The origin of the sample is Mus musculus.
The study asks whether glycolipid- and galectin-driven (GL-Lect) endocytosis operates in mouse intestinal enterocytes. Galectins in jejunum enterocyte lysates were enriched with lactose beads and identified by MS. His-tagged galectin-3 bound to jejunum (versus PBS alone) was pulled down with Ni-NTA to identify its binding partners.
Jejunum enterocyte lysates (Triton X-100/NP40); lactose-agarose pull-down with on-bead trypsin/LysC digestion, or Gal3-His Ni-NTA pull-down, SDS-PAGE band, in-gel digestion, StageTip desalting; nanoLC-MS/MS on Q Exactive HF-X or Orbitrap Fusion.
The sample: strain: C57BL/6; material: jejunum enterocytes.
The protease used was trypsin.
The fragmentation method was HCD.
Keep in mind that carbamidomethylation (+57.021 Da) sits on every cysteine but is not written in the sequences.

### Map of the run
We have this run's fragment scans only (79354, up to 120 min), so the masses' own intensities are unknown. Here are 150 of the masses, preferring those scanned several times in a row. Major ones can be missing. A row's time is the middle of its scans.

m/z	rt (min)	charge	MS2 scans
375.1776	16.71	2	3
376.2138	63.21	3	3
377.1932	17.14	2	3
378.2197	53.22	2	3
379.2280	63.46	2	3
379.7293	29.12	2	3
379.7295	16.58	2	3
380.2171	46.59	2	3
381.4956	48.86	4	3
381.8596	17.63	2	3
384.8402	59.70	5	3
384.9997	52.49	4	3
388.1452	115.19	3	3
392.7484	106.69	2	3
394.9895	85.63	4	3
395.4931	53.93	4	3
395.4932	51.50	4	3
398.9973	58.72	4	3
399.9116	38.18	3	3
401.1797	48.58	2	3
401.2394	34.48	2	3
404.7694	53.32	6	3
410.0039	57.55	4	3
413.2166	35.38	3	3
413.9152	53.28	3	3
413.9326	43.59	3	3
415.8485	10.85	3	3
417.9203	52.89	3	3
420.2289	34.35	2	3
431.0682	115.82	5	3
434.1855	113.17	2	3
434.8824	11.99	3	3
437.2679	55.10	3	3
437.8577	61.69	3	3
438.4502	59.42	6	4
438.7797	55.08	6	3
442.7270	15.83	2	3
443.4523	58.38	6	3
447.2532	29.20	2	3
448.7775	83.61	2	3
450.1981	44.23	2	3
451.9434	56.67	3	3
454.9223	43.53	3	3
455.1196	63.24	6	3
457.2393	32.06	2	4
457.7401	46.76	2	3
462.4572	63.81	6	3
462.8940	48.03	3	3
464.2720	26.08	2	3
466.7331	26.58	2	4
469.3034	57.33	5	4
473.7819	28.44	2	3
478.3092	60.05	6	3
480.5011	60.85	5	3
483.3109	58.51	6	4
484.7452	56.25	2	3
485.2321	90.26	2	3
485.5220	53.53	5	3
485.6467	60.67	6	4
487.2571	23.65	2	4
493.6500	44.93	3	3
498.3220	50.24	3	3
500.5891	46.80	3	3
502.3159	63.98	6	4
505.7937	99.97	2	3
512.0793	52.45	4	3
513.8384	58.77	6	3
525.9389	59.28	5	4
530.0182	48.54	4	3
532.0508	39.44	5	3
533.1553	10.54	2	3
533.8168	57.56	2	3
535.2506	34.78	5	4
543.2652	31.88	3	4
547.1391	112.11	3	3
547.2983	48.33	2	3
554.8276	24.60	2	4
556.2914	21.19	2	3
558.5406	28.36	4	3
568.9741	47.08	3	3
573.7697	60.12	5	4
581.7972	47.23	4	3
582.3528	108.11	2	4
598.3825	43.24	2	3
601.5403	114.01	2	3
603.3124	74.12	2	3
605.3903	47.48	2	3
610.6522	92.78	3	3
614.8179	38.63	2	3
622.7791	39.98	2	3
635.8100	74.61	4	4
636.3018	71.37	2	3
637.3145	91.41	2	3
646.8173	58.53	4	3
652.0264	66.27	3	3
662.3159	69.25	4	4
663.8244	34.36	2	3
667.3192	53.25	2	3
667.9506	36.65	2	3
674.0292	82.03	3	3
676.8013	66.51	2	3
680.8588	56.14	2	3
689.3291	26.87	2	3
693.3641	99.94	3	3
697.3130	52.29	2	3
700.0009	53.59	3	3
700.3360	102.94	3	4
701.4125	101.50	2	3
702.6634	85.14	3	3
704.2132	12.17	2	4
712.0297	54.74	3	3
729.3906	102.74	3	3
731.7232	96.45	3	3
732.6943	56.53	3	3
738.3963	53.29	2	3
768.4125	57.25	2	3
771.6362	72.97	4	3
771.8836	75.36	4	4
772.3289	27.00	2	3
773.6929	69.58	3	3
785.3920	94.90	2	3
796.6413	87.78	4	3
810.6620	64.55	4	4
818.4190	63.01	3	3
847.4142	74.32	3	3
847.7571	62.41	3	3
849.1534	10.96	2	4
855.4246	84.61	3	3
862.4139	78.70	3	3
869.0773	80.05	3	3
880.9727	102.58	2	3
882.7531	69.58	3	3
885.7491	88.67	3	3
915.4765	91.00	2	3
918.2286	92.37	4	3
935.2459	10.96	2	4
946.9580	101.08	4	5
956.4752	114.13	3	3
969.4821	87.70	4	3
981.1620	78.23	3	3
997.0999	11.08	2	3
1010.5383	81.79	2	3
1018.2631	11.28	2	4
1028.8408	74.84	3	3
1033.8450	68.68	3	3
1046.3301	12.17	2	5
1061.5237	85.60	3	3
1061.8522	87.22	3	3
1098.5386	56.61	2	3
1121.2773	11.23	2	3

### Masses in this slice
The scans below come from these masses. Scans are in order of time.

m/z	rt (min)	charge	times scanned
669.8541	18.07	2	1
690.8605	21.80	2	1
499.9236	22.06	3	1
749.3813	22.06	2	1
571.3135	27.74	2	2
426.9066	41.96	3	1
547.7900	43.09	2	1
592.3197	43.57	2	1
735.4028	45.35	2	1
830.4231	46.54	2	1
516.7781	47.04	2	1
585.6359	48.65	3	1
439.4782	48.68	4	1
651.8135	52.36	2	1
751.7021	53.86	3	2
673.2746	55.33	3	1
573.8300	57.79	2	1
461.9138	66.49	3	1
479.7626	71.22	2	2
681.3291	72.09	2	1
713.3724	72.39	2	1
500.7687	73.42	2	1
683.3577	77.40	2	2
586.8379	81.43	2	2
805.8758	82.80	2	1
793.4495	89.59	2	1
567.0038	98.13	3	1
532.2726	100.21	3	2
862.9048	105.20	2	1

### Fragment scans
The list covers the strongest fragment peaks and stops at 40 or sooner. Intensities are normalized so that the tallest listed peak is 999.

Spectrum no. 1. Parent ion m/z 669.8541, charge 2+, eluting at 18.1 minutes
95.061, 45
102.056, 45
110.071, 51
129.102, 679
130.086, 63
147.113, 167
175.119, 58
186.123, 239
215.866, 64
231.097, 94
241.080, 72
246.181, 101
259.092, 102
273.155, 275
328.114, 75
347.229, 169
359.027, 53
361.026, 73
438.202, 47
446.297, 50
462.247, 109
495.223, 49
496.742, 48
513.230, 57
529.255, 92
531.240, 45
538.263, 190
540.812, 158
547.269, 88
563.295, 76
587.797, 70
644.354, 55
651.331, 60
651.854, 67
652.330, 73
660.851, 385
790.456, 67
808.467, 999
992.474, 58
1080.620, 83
What it could be:
1. EESGKPGAHVTVK (almost certain)
Assigned peaks: y1 (147.113), y2 (246.181), y3 (347.229), y4 (446.297), y8 (808.467), y11 (1080.620), y11 2+ (540.812), b2 (259.092), b5 (531.240), b10 (992.474), b10 2+ (496.742), b11 2+ (547.269), y1-H2O (129.102), y1-NH3 (130.086), y8-H2O (790.456), b2-H2O (241.080), b3-H2O (328.114), b5-H2O (513.230), b9-H2O 2+ (438.202), b11-H2O 2+ (538.263), b12-H2O 2+ (587.797), a1 (102.056), a2 (231.097), p-H2O 2+ (660.851), int GK (186.123), int SGK (273.155), int PGAHV (462.247), int PGAHVT (563.295), imm(H) (110.071)

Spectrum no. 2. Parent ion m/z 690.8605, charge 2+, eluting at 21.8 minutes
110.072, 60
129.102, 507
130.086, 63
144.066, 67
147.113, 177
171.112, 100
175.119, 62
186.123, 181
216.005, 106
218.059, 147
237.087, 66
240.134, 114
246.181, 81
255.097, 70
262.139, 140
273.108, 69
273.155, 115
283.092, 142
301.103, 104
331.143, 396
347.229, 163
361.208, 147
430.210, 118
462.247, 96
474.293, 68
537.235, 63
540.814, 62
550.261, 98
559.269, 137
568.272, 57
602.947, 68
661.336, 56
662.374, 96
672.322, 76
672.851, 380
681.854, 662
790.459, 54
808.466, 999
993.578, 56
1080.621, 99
Relative to scan 1, this peptide measures about 42.01 Da heavier. The peaks in common include scan 1's y1, y2, y3, y8, y11 and y11 2+. Shifted by that mass, divided by the ion's charge: that scan's b2 to 301.103, b11 2+ to 568.272.
What it could be:
1. [Acetyl]-EESGKPGAHVTVK (about even)
Assigned peaks: y1 (147.113), y2 (246.181), y3 (347.229), y8 (808.466), y10 (993.578), y11 (1080.621), y11 2+ (540.814), b2 (301.103), b11 2+ (568.272), y1-H2O (129.102), y1-NH3 (130.086), y8-H2O (790.459), b2-H2O (283.092), b11-H2O 2+ (559.269), a1 (144.066), a2 (273.108), p-H2O 2+ (681.854), int GK (186.123), int SGK (273.155), int PGAHV (462.247), imm(H) (110.072)

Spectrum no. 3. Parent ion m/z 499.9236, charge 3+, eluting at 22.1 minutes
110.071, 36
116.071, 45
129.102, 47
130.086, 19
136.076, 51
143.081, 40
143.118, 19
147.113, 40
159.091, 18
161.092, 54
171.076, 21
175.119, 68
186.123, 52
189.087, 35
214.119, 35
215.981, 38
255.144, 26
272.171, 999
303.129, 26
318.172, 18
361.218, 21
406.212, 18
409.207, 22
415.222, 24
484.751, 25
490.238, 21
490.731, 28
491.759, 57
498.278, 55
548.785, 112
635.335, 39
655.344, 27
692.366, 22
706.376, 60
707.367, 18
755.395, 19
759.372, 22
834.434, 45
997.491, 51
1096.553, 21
What it could be:
1. STNVVYQAHHVSR (almost certain)
Assigned peaks: y1 (175.119), y3 (361.218), y4 (498.278), y5 (635.335), y5 2+ (318.172), y6 (706.376), y7 (834.434), y8 (997.491), y9 (1096.553), y9 2+ (548.785), y11 2+ (655.344), b2 (189.087), b3 (303.129), y7-NH3 2+ (409.207), y8-NH3 2+ (490.731), b2-H2O (171.076), a2 (161.092), imm(H) (110.071), imm(Y) (136.076)

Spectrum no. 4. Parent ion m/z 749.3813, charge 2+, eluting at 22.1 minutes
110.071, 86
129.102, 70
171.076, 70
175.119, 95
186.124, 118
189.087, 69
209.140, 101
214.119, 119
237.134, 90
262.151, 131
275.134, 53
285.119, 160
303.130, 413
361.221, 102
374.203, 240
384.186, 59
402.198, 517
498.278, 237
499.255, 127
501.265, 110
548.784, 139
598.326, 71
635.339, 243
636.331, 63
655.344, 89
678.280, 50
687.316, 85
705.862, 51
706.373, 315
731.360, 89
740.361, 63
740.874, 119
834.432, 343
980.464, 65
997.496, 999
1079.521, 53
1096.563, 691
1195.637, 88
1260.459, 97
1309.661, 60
Same neutral mass as scan 3, in a different charge state and at about the same time. Shared peaks include that scan's y4, y5, y6, y7, y8, y9, y9 2+ and y11 2+.
What it could be:
1. STNVVYQAHHVSR (almost certain)
Assigned peaks: y1 (175.119), y2 (262.151), y3 (361.221), y4 (498.278), y5 (635.339), y6 (706.373), y7 (834.432), y8 (997.496), y8 2+ (499.255), y9 (1096.563), y9 2+ (548.784), y10 (1195.637), y10 2+ (598.326), y11 (1309.661), y11 2+ (655.344), y12 2+ (705.862), b2 (189.087), b3 (303.130), b4 (402.198), b5 (501.265), y8-NH3 (980.464), y9-NH3 (1079.521), b2-H2O (171.076), b3-H2O (285.119), b4-H2O (384.186), a3 (275.134), a4 (374.203), p-NH3 2+ (740.874), int NV-CO (186.124), int HV-CO (209.140), int NV (214.119), int HV (237.134), imm(H) (110.071)

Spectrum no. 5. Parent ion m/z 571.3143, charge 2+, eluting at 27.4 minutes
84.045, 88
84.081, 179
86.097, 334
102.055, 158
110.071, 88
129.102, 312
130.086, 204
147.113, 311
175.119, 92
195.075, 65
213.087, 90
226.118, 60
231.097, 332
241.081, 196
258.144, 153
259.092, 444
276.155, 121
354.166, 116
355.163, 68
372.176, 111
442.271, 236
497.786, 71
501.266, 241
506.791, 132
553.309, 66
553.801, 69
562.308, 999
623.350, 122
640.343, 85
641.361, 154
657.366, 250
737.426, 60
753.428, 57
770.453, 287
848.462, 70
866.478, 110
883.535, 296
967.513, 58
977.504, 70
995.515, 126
What it could be:
1. EELLRPQEK (almost certain)
Assigned peaks: y1 (147.113), y2 (276.155), y4 (501.266), y5 (657.366), y6 (770.453), y7 (883.535), y7 2+ (442.271), y8 2+ (506.791), b2 (259.092), b3 (372.176), b5 (641.361), b7 (866.478), b8 (995.515), y1-H2O (129.102), y1-NH3 (130.086), y2-H2O (258.144), y5-NH3 (640.343), y6-NH3 (753.428), y8-H2O 2+ (497.786), b2-H2O (241.081), b3-H2O (354.166), b5-H2O (623.350), b7-H2O (848.462), b8-H2O (977.504), a1 (102.055), a2 (231.097), a8 (967.513), p-H2O 2+ (562.308), int PQ (226.118), int PQE (355.163), imm(E-H2O) (84.045), imm(K-NH3) (84.081), imm(L/I) (86.097)

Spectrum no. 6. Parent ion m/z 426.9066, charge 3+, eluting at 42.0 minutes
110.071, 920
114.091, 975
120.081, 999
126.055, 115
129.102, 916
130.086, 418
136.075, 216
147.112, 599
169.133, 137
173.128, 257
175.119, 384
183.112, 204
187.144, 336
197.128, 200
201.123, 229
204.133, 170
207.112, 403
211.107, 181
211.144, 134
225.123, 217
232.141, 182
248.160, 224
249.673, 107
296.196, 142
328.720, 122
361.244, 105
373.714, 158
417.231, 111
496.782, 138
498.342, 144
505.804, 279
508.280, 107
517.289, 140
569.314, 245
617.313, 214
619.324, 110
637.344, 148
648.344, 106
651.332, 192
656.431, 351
What it could be:
1. [Acetyl]-VSQEHPVVLTK (highly likely)
Assigned peaks: y1 (147.112), y2 (248.160), y3 (361.244), y6 (656.431), y6 2+ (328.720), y10 2+ (569.314), y1-H2O (129.102), y1-NH3 (130.086), y9-NH3 2+ (517.289), b2-H2O (211.107), a1 (114.091), a2 (201.123), int PVV (296.196), imm(H) (110.071)

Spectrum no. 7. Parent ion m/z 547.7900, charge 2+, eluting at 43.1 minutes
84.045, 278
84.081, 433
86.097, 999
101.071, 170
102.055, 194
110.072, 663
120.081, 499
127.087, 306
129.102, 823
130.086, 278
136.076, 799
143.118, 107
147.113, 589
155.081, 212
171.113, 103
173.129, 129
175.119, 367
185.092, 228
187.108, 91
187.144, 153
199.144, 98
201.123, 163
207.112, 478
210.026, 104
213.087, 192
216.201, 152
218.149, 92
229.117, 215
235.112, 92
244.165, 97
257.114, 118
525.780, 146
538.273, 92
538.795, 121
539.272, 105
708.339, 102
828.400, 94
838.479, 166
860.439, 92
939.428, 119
What it could be: unidentified

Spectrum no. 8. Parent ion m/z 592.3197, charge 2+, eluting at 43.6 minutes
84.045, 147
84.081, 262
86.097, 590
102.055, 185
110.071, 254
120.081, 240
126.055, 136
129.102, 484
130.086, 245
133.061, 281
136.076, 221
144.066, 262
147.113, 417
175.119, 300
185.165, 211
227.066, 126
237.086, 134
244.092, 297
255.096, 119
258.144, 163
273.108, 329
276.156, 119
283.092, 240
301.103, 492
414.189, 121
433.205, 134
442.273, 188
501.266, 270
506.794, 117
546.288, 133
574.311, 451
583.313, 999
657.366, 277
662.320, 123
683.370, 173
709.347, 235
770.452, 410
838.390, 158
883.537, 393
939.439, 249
Compared with scan 5, the neutral mass is about 42.01 Da heavier. Shared peaks include that scan's y1, y2, y4, y5, y6, y7, y7 2+ and y8 2+. Shifted by that mass: that scan's b2 to 301.103, b3 to 414.189, b5 to 683.370.
What it could be:
1. [Acetyl]-EELLRPQEK (highly likely)
Assigned peaks: y1 (147.113), y2 (276.156), y4 (501.266), y5 (657.366), y6 (770.452), y7 (883.537), y7 2+ (442.273), y8 2+ (506.794), b2 (301.103), b3 (414.189), b5 (683.370), y1-H2O (129.102), y1-NH3 (130.086), y2-H2O (258.144), b2-H2O (283.092), a1 (144.066), a2 (273.108), p-H2O 2+ (583.313), imm(E-H2O) (84.045), imm(K-NH3) (84.081), imm(L/I) (86.097), imm(E) (102.055)

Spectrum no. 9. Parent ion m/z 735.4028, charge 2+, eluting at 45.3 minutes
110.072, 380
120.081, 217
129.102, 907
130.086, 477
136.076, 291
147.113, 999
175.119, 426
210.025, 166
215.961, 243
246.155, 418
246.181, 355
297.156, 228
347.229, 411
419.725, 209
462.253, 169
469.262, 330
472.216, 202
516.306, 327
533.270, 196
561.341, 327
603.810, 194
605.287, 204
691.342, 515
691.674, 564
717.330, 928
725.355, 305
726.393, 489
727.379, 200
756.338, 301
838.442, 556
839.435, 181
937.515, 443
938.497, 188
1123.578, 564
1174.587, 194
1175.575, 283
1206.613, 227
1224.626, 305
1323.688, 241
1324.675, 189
What it could be:
1. GREEGPVLVADTVK (almost certain)
Assigned peaks: y1 (147.113), y2 (246.181), y3 (347.229), y4 (462.253), b4 (472.216), b7 (725.355), b8 (838.442), b8 2+ (419.725), b9 (937.515), b9 2+ (469.262), b11 (1123.578), b12 (1224.626), b13 (1323.688), y1-H2O (129.102), y1-NH3 (130.086), b12-H2O (1206.613), b12-H2O 2+ (603.810), p-H2O 2+ (726.393)

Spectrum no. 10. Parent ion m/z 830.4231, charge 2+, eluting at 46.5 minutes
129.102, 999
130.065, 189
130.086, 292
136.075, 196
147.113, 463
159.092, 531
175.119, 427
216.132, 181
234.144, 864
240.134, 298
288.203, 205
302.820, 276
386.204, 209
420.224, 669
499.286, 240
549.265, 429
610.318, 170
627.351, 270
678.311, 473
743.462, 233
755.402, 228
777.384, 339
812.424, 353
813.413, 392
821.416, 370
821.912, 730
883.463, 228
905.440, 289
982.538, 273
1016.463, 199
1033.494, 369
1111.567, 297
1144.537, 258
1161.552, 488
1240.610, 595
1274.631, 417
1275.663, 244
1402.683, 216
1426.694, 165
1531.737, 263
What it could be:
1. KEQLQQQVEEWSK (almost certain)
Assigned peaks: y1 (147.113), y2 (234.144), y3 (420.224), y4 (549.265), y5 (678.311), y6 (777.384), y7 (905.440), y8 (1033.494), y9 (1161.552), y10 (1274.631), y11 (1402.683), y12 (1531.737), b3 (386.204), b4 (499.286), b5 (627.351), b6 (755.402), b7 (883.463), b8 (982.538), b9 (1111.567), b10 (1240.610), b11 (1426.694), y1-H2O (129.102), y1-NH3 (130.086), y2-H2O (216.132), y8-NH3 (1016.463), y9-NH3 (1144.537), b2-H2O (240.134), b5-NH3 (610.318), p-H2O 2+ (821.416), p-NH3 2+ (821.912), imm(W) (159.092)

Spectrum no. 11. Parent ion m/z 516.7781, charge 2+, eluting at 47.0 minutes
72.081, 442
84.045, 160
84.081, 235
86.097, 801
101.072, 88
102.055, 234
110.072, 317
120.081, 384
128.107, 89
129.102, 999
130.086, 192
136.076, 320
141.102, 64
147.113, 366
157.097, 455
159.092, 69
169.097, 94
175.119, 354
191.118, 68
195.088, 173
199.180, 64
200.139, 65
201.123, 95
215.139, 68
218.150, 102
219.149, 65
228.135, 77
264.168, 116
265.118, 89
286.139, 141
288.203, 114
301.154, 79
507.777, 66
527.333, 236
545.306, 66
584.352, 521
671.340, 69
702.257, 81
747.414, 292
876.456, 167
What it could be:
1. GVEYGPAAIR (almost certain)
Assigned peaks: y1 (175.119), y2 (288.203), y5 (527.333), y5 2+ (264.168), y6 (584.352), y7 (747.414), y8 (876.456), b2 (157.097), b3 (286.139), a2 (129.102), p-H2O 2+ (507.777), int PA-CO (141.102), int PA (169.097), imm(V) (72.081), imm(E-H2O) (84.045), imm(L/I) (86.097), imm(E) (102.055), imm(Y) (136.076)

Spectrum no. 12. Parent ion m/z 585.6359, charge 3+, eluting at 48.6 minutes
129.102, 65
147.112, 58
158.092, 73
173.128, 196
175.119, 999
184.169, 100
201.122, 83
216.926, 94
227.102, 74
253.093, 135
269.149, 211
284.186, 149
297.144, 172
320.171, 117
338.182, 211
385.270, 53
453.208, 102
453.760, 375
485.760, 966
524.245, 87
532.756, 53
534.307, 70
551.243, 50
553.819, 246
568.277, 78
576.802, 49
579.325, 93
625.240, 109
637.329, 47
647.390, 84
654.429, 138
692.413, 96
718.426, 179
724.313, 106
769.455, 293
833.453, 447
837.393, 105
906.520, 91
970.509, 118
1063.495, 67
What it could be:
1. KAHEILPELVCCSAK (highly likely)
Assigned peaks: y1 (147.112), y5 (625.240), y6 (724.313), y7 (837.393), y9 (1063.495), b5 (579.325), b6 (692.413), y1-H2O (129.102), y2-NH3 (201.122), b3-NH3 (320.171), b11-NH3 2+ (637.329)

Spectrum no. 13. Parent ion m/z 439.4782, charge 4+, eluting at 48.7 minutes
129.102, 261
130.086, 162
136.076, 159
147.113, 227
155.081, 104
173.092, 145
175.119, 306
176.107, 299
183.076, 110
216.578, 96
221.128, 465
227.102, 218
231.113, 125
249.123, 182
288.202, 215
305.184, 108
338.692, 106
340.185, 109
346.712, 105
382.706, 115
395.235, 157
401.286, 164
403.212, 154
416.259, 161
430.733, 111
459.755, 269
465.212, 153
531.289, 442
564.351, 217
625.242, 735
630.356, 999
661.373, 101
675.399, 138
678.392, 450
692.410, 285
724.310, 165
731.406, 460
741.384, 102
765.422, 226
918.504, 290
The same neutral mass as scan 12, in a different charge state and at about the same time. The peaks in common include that scan's b6, y1, y5 and y6.
What it could be:
1. KAHEILPELVCCSAK (almost certain)
Assigned peaks: y1 (147.113), y3 (305.184), y4 (465.212), y5 (625.242), y6 (724.310), b6 (692.410), b6 2+ (346.712), b7 2+ (395.235), b8 (918.504), b8 2+ (459.755), y1-H2O (129.102), y1-NH3 (130.086), int LPE (340.185)

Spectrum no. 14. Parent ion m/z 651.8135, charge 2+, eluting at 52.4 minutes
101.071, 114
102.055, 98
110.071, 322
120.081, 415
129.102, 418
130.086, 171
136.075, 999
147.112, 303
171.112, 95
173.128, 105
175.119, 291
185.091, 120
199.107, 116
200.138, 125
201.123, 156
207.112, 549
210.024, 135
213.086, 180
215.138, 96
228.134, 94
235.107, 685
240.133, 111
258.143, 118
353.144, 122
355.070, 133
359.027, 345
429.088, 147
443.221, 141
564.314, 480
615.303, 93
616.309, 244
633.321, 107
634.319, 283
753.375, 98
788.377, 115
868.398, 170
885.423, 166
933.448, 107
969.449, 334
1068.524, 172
What it could be:
1. YAVTDDYQLSK (almost certain)
Assigned peaks: y1 (147.112), y6 (753.375), y7 (868.398), y8 (969.449), y9 (1068.524), b2 (235.107), y1-H2O (129.102), y1-NH3 (130.086), a2 (207.112), imm(Q) (101.071), imm(Y) (136.075)

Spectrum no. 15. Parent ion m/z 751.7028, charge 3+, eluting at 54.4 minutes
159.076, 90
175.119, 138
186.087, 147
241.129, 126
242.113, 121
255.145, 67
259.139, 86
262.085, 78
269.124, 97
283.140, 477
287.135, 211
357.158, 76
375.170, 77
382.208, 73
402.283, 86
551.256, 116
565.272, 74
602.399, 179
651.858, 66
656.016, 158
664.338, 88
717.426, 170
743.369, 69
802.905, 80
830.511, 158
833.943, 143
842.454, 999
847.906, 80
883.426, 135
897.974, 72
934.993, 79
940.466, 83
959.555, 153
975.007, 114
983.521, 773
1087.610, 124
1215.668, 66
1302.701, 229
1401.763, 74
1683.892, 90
What it could be:
1. CTLLAAQANKENSNESFISR (highly likely)
Assigned peaks: y1 (175.119), y15 2+ (847.906), y16 2+ (883.426), b2 (262.085), b3 (375.170), b3-H2O (357.158)

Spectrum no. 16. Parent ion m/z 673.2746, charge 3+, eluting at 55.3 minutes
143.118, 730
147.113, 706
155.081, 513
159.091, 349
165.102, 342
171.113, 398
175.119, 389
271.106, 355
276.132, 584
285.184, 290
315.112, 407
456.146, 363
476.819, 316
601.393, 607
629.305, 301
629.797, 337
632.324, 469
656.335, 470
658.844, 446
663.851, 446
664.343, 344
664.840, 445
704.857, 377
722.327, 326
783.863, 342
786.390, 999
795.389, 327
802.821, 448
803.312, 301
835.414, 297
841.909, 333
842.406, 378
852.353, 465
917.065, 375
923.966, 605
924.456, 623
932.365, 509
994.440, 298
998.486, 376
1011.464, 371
What it could be:
1. GPCVSENEIGTGGTCQWK, carrying a calcium ion in place of two protons (+37.947 Da) at an undetermined site (about even)
Assigned peaks: y1 (147.113), y5 (722.327), y9 (994.440), y14 2+ (802.821), y15 2+ (852.353), y16 2+ (932.365), b2 (155.081), b3 (315.112), imm(W) (159.091)

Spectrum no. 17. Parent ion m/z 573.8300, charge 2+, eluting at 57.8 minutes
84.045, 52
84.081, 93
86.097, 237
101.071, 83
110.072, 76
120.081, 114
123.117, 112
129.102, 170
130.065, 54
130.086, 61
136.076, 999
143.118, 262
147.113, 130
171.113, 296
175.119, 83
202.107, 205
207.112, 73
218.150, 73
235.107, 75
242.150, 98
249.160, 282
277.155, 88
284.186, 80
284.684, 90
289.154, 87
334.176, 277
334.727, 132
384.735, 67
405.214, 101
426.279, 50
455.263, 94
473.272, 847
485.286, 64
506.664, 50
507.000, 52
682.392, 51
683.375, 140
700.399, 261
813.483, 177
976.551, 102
What it could be:
1. VAYLQVPGTAK (almost certain)
Assigned peaks: y1 (147.113), y2 (218.150), y5 (473.272), y7 (700.399), y8 (813.483), y9 (976.551), b2 (171.113), b3 (334.176), y1-H2O (129.102), y1-NH3 (130.086), y5-H2O (455.263), y7-H2O (682.392), y7-NH3 (683.375), a2 (143.118), int AY-CO (207.112), int AY (235.107), int LQ (242.150), int YL-CO (249.160), int YL (277.155), int YLQ (405.214), imm(Q-NH3) (84.045), imm(K-NH3) (84.081), imm(L/I) (86.097), imm(Q) (101.071), imm(Y) (136.076)

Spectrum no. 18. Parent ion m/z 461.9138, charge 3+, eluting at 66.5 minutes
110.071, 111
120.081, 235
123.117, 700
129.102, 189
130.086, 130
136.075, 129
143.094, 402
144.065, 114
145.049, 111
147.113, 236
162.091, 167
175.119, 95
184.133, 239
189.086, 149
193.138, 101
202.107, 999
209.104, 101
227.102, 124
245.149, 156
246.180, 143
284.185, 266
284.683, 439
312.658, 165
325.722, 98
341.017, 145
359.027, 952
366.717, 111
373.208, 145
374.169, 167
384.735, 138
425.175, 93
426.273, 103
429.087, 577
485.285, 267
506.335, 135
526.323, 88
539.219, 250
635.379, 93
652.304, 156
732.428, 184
What it could be:
1. DTAHNLPEFIVK (almost certain)
Assigned peaks: y1 (147.113), y2 (246.180), y4 (506.335), y5 (635.379), y6 (732.428), y6 2+ (366.717), b4 (425.175), b5 (539.219), b6 (652.304), y1-H2O (129.102), y1-NH3 (130.086), a2 (189.086), int PEF (374.169), imm(H) (110.071), imm(F) (120.081)

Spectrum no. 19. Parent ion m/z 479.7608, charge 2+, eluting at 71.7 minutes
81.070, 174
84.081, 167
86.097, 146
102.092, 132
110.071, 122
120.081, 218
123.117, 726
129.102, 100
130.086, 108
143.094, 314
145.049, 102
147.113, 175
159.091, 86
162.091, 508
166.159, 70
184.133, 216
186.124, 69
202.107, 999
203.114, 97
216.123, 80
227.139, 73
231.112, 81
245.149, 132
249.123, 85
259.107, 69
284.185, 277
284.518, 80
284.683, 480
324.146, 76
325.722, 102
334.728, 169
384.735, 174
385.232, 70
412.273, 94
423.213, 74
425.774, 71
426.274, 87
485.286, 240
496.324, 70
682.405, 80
What it could be:
1. [Acetyl]-FSWHVIK (more likely than not)
Assigned peaks: y1 (147.113), y4 (496.324), y5 (682.405), y1-H2O (129.102), y1-NH3 (130.086), b2-H2O (259.107), a1 (162.091), a2 (249.123), int WHV (423.213), imm(K-NH3) (84.081), imm(L/I) (86.097), imm(H) (110.071), imm(F) (120.081), imm(W) (159.091)

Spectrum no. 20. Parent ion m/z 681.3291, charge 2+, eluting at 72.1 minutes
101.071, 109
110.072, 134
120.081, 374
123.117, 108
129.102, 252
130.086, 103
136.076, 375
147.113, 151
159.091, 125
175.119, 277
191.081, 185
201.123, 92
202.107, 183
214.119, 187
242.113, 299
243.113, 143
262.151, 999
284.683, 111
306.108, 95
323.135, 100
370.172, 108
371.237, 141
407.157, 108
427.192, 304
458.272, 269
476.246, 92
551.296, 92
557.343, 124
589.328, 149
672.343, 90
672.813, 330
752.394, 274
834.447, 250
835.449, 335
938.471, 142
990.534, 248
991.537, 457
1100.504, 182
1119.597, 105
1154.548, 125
What it could be:
1. KGDTWYLVDSR + a sodium ion in place of a proton (+21.982 Da) (site open) (highly likely)
Assigned peaks: y1 (175.119), y2 (262.151), y4 (476.246), y5 (589.328), y6 (752.394), y7 (938.471), b3 (323.135), b9 (1100.504), b3-NH3 (306.108), b4-NH3 (407.157), p-NH3 2+ (672.813), imm(Y) (136.076), imm(W) (159.091)

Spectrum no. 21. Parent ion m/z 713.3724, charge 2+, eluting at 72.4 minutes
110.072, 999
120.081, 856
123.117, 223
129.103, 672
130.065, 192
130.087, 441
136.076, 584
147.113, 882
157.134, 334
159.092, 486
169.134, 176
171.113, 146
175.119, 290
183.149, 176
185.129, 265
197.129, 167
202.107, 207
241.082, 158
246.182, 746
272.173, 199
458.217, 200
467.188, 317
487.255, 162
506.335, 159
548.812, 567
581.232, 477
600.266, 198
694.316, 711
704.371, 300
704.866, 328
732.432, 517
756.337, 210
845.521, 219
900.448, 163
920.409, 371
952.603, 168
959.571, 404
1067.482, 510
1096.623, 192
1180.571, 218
Relative to scan 18, this peptide measures about 42.01 Da heavier. The peaks in common include that scan's y1, y2, y4 and y6. Shifted by that mass: that scan's b4 to 467.188, b5 to 581.232, b6 to 694.316.
What it could be:
1. [Acetyl]-DTAHNLPEFIVK (more likely than not)
Assigned peaks: y1 (147.113), y2 (246.182), y4 (506.335), y6 (732.432), y7 (845.521), y9 (1096.623), y9 2+ (548.812), b4 (467.188), b5 (581.232), b6 (694.316), b8 (920.409), b9 (1067.482), b10 (1180.571), y1-H2O (129.103), y1-NH3 (130.087), b2-H2O (241.082), p-H2O 2+ (704.371), p-NH3 2+ (704.866), int LPEF (487.255), imm(H) (110.072), imm(F) (120.081)

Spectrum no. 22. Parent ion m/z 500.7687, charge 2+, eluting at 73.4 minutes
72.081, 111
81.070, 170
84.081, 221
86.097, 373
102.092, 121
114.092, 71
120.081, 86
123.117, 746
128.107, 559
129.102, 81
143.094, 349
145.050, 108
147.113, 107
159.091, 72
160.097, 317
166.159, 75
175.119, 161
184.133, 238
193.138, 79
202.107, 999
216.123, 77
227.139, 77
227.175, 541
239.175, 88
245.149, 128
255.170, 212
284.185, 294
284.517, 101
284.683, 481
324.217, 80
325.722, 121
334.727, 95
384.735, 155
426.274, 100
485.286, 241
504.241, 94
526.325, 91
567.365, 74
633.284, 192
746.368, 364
What it could be:
1. [Acetyl]-LVIEEAER (about even)
Assigned peaks: y1 (175.119), y4 (504.241), y5 (633.284), y6 (746.368), b2 (255.170), a1 (128.107), a2 (227.175), imm(V) (72.081), imm(L/I) (86.097)

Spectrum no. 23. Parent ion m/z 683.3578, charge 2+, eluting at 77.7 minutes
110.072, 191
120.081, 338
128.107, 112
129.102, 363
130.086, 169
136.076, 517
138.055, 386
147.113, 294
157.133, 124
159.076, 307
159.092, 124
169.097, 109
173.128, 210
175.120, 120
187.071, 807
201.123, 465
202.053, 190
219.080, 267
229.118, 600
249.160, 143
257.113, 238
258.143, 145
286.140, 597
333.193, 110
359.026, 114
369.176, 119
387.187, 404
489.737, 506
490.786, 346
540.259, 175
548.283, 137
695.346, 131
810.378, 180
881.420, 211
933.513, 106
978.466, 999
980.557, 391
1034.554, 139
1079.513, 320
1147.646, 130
What it could be:
1. AM[Oxidation]LTAVDWTLTK (highly likely)
Assigned peaks: y1 (147.113), y8 (933.513), y9 (1034.554), y10 (1147.646), b2 (219.080), y1-H2O (129.102), y1-NH3 (130.086), imm(W) (159.092)

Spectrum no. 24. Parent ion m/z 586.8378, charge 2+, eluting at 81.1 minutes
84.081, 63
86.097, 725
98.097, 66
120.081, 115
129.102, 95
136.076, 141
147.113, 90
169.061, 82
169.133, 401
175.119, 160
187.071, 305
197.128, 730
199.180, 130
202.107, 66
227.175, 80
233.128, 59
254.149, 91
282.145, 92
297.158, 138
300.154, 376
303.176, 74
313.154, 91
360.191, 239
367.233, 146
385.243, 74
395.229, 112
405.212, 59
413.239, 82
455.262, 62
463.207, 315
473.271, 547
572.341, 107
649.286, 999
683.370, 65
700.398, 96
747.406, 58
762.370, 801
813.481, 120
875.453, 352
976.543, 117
Against scan 17, this peptide measures about 26.02 Da heavier. The peaks in common include scan 17's y1, y8 and y9. Shifted by that mass: scan 17's b2 to 197.128, b3 to 360.191.
What it could be:
1. [Delta:H(2)C(2)]-VAYLQVPGTAK (highly likely)
Assigned peaks: y1 (147.113), y6 (572.341), y8 (813.481), y9 (976.543), b2 (197.128), b3 (360.191), b4 (473.271), b6 (700.398), y1-H2O (129.102), b4-H2O (455.262), b6-NH3 (683.370), a1 (98.097), a2 (169.133), int VPG (254.149), int YLQ (405.212), imm(K-NH3) (84.081), imm(L/I) (86.097), imm(Y) (136.076)

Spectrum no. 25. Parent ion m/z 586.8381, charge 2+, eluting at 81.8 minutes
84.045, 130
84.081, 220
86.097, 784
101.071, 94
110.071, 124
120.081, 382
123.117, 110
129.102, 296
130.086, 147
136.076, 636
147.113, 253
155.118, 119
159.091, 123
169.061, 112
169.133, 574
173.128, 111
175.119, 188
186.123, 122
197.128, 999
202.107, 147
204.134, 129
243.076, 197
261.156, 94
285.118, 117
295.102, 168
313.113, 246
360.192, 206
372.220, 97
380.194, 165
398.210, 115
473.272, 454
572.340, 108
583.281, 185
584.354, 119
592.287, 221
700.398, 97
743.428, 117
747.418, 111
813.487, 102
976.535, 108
Same precursor as scan 24. The peaks in common include that scan's b2, b3, b4, b6, y1, y6, y8 and y9.
What it could be:
1. [Delta:H(2)C(2)]-VAYLQVPGTAK (highly likely)
Assigned peaks: y1 (147.113), y6 (572.340), y8 (813.487), y9 (976.535), b2 (197.128), b3 (360.192), b4 (473.272), b6 (700.398), y1-H2O (129.102), y1-NH3 (130.086), a2 (169.133), imm(Q-NH3) (84.045), imm(K-NH3) (84.081), imm(L/I) (86.097), imm(Q) (101.071), imm(Y) (136.076)

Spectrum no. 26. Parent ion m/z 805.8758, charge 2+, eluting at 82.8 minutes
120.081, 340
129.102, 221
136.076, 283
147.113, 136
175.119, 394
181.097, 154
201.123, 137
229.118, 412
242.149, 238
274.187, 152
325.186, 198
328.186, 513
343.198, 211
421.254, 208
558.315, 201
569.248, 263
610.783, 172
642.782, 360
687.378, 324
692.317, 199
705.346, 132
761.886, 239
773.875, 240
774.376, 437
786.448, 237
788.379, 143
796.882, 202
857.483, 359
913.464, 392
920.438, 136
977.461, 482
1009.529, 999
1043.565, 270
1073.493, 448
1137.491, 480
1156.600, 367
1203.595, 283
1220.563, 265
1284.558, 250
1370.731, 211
What it could be:
1. M[Oxidation]PYCWAVAVDNLR (almost certain)
Assigned peaks: y1 (175.119), y6 (687.378), y7 (786.448), y8 (857.483), y9 (1043.565), y10 (1203.595), b2-CH4SO (181.097), p-CH4SO 2+ (773.875), int AVA (242.149), imm(Y) (136.076), p-CH4SO 2+ M+1 (774.376)

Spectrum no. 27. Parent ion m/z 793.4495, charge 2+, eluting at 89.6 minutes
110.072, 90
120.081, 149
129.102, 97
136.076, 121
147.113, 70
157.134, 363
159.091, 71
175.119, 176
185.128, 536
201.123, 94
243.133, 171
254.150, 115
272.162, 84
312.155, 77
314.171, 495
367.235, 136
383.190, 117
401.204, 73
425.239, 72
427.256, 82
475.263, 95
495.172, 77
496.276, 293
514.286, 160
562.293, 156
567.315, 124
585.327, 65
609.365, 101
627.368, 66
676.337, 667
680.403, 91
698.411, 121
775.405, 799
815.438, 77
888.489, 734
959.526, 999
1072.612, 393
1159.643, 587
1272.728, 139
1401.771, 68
What it could be:
1. ALELSLALVNSSNVR (almost certain)
Assigned peaks: y1 (175.119), y4 (475.263), y5 (562.293), y6 (676.337), y7 (775.405), y8 (888.489), y9 (959.526), y10 (1072.612), y11 (1159.643), y12 (1272.728), y13 (1401.771), b2 (185.128), b3 (314.171), b4 (427.256), b5 (514.286), b6 (627.368), b7 (698.411), b5-H2O (496.276), b6-H2O (609.365), b7-H2O (680.403), a2 (157.134), int LS (201.123), int LE (243.133), int SLA-H2O (254.150), int SLA (272.162)

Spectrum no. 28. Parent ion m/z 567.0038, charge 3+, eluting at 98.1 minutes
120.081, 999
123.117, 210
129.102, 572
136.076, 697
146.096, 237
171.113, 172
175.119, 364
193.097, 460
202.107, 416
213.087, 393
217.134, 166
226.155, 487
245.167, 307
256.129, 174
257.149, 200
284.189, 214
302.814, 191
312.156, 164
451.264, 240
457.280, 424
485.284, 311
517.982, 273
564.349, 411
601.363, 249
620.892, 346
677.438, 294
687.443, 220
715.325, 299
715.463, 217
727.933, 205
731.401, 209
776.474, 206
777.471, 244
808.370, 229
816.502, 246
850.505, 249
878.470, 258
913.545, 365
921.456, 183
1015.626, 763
What it could be:
1. FPDVPKPLQILYIR (almost certain)
Assigned peaks: y1 (175.119), y3 (451.264), y4 (564.349), y5 (677.438), y8 (1015.626), y10 2+ (620.892), y12 2+ (727.933), y13 2+ (776.474), y13 3+ (517.982), a2 (217.134), int PDV (312.156), imm(F) (120.081), imm(Y) (136.076)

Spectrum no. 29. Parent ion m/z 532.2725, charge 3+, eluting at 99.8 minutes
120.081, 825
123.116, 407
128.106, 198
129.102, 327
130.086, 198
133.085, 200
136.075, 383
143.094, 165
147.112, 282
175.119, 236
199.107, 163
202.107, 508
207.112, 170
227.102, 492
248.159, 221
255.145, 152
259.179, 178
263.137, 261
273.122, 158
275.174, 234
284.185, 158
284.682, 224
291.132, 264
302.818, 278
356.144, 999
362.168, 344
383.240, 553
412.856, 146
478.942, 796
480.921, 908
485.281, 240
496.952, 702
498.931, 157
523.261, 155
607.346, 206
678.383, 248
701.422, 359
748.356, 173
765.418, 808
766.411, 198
What it could be:
1. [Acetyl]-TFAPEEISAM[Oxidation]VLTK (highly likely)
Assigned peaks: y1 (147.112), y2 (248.159), y5 (607.346), y6 (678.383), y7 (765.418), b2 (291.132), b3 (362.168), y1-H2O (129.102), y1-NH3 (130.086), b2-H2O (273.122), a2 (263.137), int PEE (356.144), imm(F) (120.081)

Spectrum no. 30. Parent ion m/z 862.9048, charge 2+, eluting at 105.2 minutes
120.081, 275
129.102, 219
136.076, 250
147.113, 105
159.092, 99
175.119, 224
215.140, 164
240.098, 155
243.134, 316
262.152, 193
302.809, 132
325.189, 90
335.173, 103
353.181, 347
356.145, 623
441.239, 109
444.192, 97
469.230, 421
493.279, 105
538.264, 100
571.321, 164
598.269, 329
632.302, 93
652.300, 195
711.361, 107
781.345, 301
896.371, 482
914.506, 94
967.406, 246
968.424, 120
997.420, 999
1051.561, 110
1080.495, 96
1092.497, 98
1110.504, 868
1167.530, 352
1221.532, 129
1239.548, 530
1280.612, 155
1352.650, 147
What it could be:
1. ASDVLELTDENFESR (almost certain)
Assigned peaks: y1 (175.119), y2 (262.152), y4 (538.264), y5 (652.300), y6 (781.345), y7 (896.371), y8 (997.420), y9 (1110.504), y10 (1239.548), y9-H2O (1092.497), y10-H2O (1221.532), int LT (215.140), int LE (243.134), imm(F) (120.081)

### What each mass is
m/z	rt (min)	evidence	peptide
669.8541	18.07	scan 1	EESGKPGAHVTVK
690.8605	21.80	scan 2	[Acetyl]-EESGKPGAHVTVK (uncertain)
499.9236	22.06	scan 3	STNVVYQAHHVSR
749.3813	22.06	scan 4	STNVVYQAHHVSR
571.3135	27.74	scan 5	EELLRPQEK
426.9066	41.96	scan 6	[Acetyl]-VSQEHPVVLTK
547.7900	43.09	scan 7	no label
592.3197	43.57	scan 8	[Acetyl]-EELLRPQEK
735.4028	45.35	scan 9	GREEGPVLVADTVK
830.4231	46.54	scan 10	KEQLQQQVEEWSK
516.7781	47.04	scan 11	GVEYGPAAIR
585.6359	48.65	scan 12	KAHEILPELVCCSAK
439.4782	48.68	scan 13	KAHEILPELVCCSAK
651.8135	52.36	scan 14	YAVTDDYQLSK
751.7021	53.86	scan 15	CTLLAAQANKENSNESFISR
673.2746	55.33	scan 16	GPCVSENEIGTGGTCQWK, carrying a calcium ion in place of two protons (+37.947 Da) at an undetermined site (only a guess)
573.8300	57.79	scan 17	VAYLQVPGTAK
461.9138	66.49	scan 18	DTAHNLPEFIVK
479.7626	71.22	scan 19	[Acetyl]-FSWHVIK (uncertain)
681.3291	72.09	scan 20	KGDTWYLVDSR + a sodium ion in place of a proton (+21.982 Da) (site open)
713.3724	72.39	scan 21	[Acetyl]-DTAHNLPEFIVK (uncertain)
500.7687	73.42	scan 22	[Acetyl]-LVIEEAER (uncertain)
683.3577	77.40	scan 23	AM[Oxidation]LTAVDWTLTK
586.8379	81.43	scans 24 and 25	[Delta:H(2)C(2)]-VAYLQVPGTAK
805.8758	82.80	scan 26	M[Oxidation]PYCWAVAVDNLR
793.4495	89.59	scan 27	ALELSLALVNSSNVR
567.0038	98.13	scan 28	FPDVPKPLQILYIR
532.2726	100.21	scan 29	[Acetyl]-TFAPEEISAM[Oxidation]VLTK
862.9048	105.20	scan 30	ASDVLELTDENFESR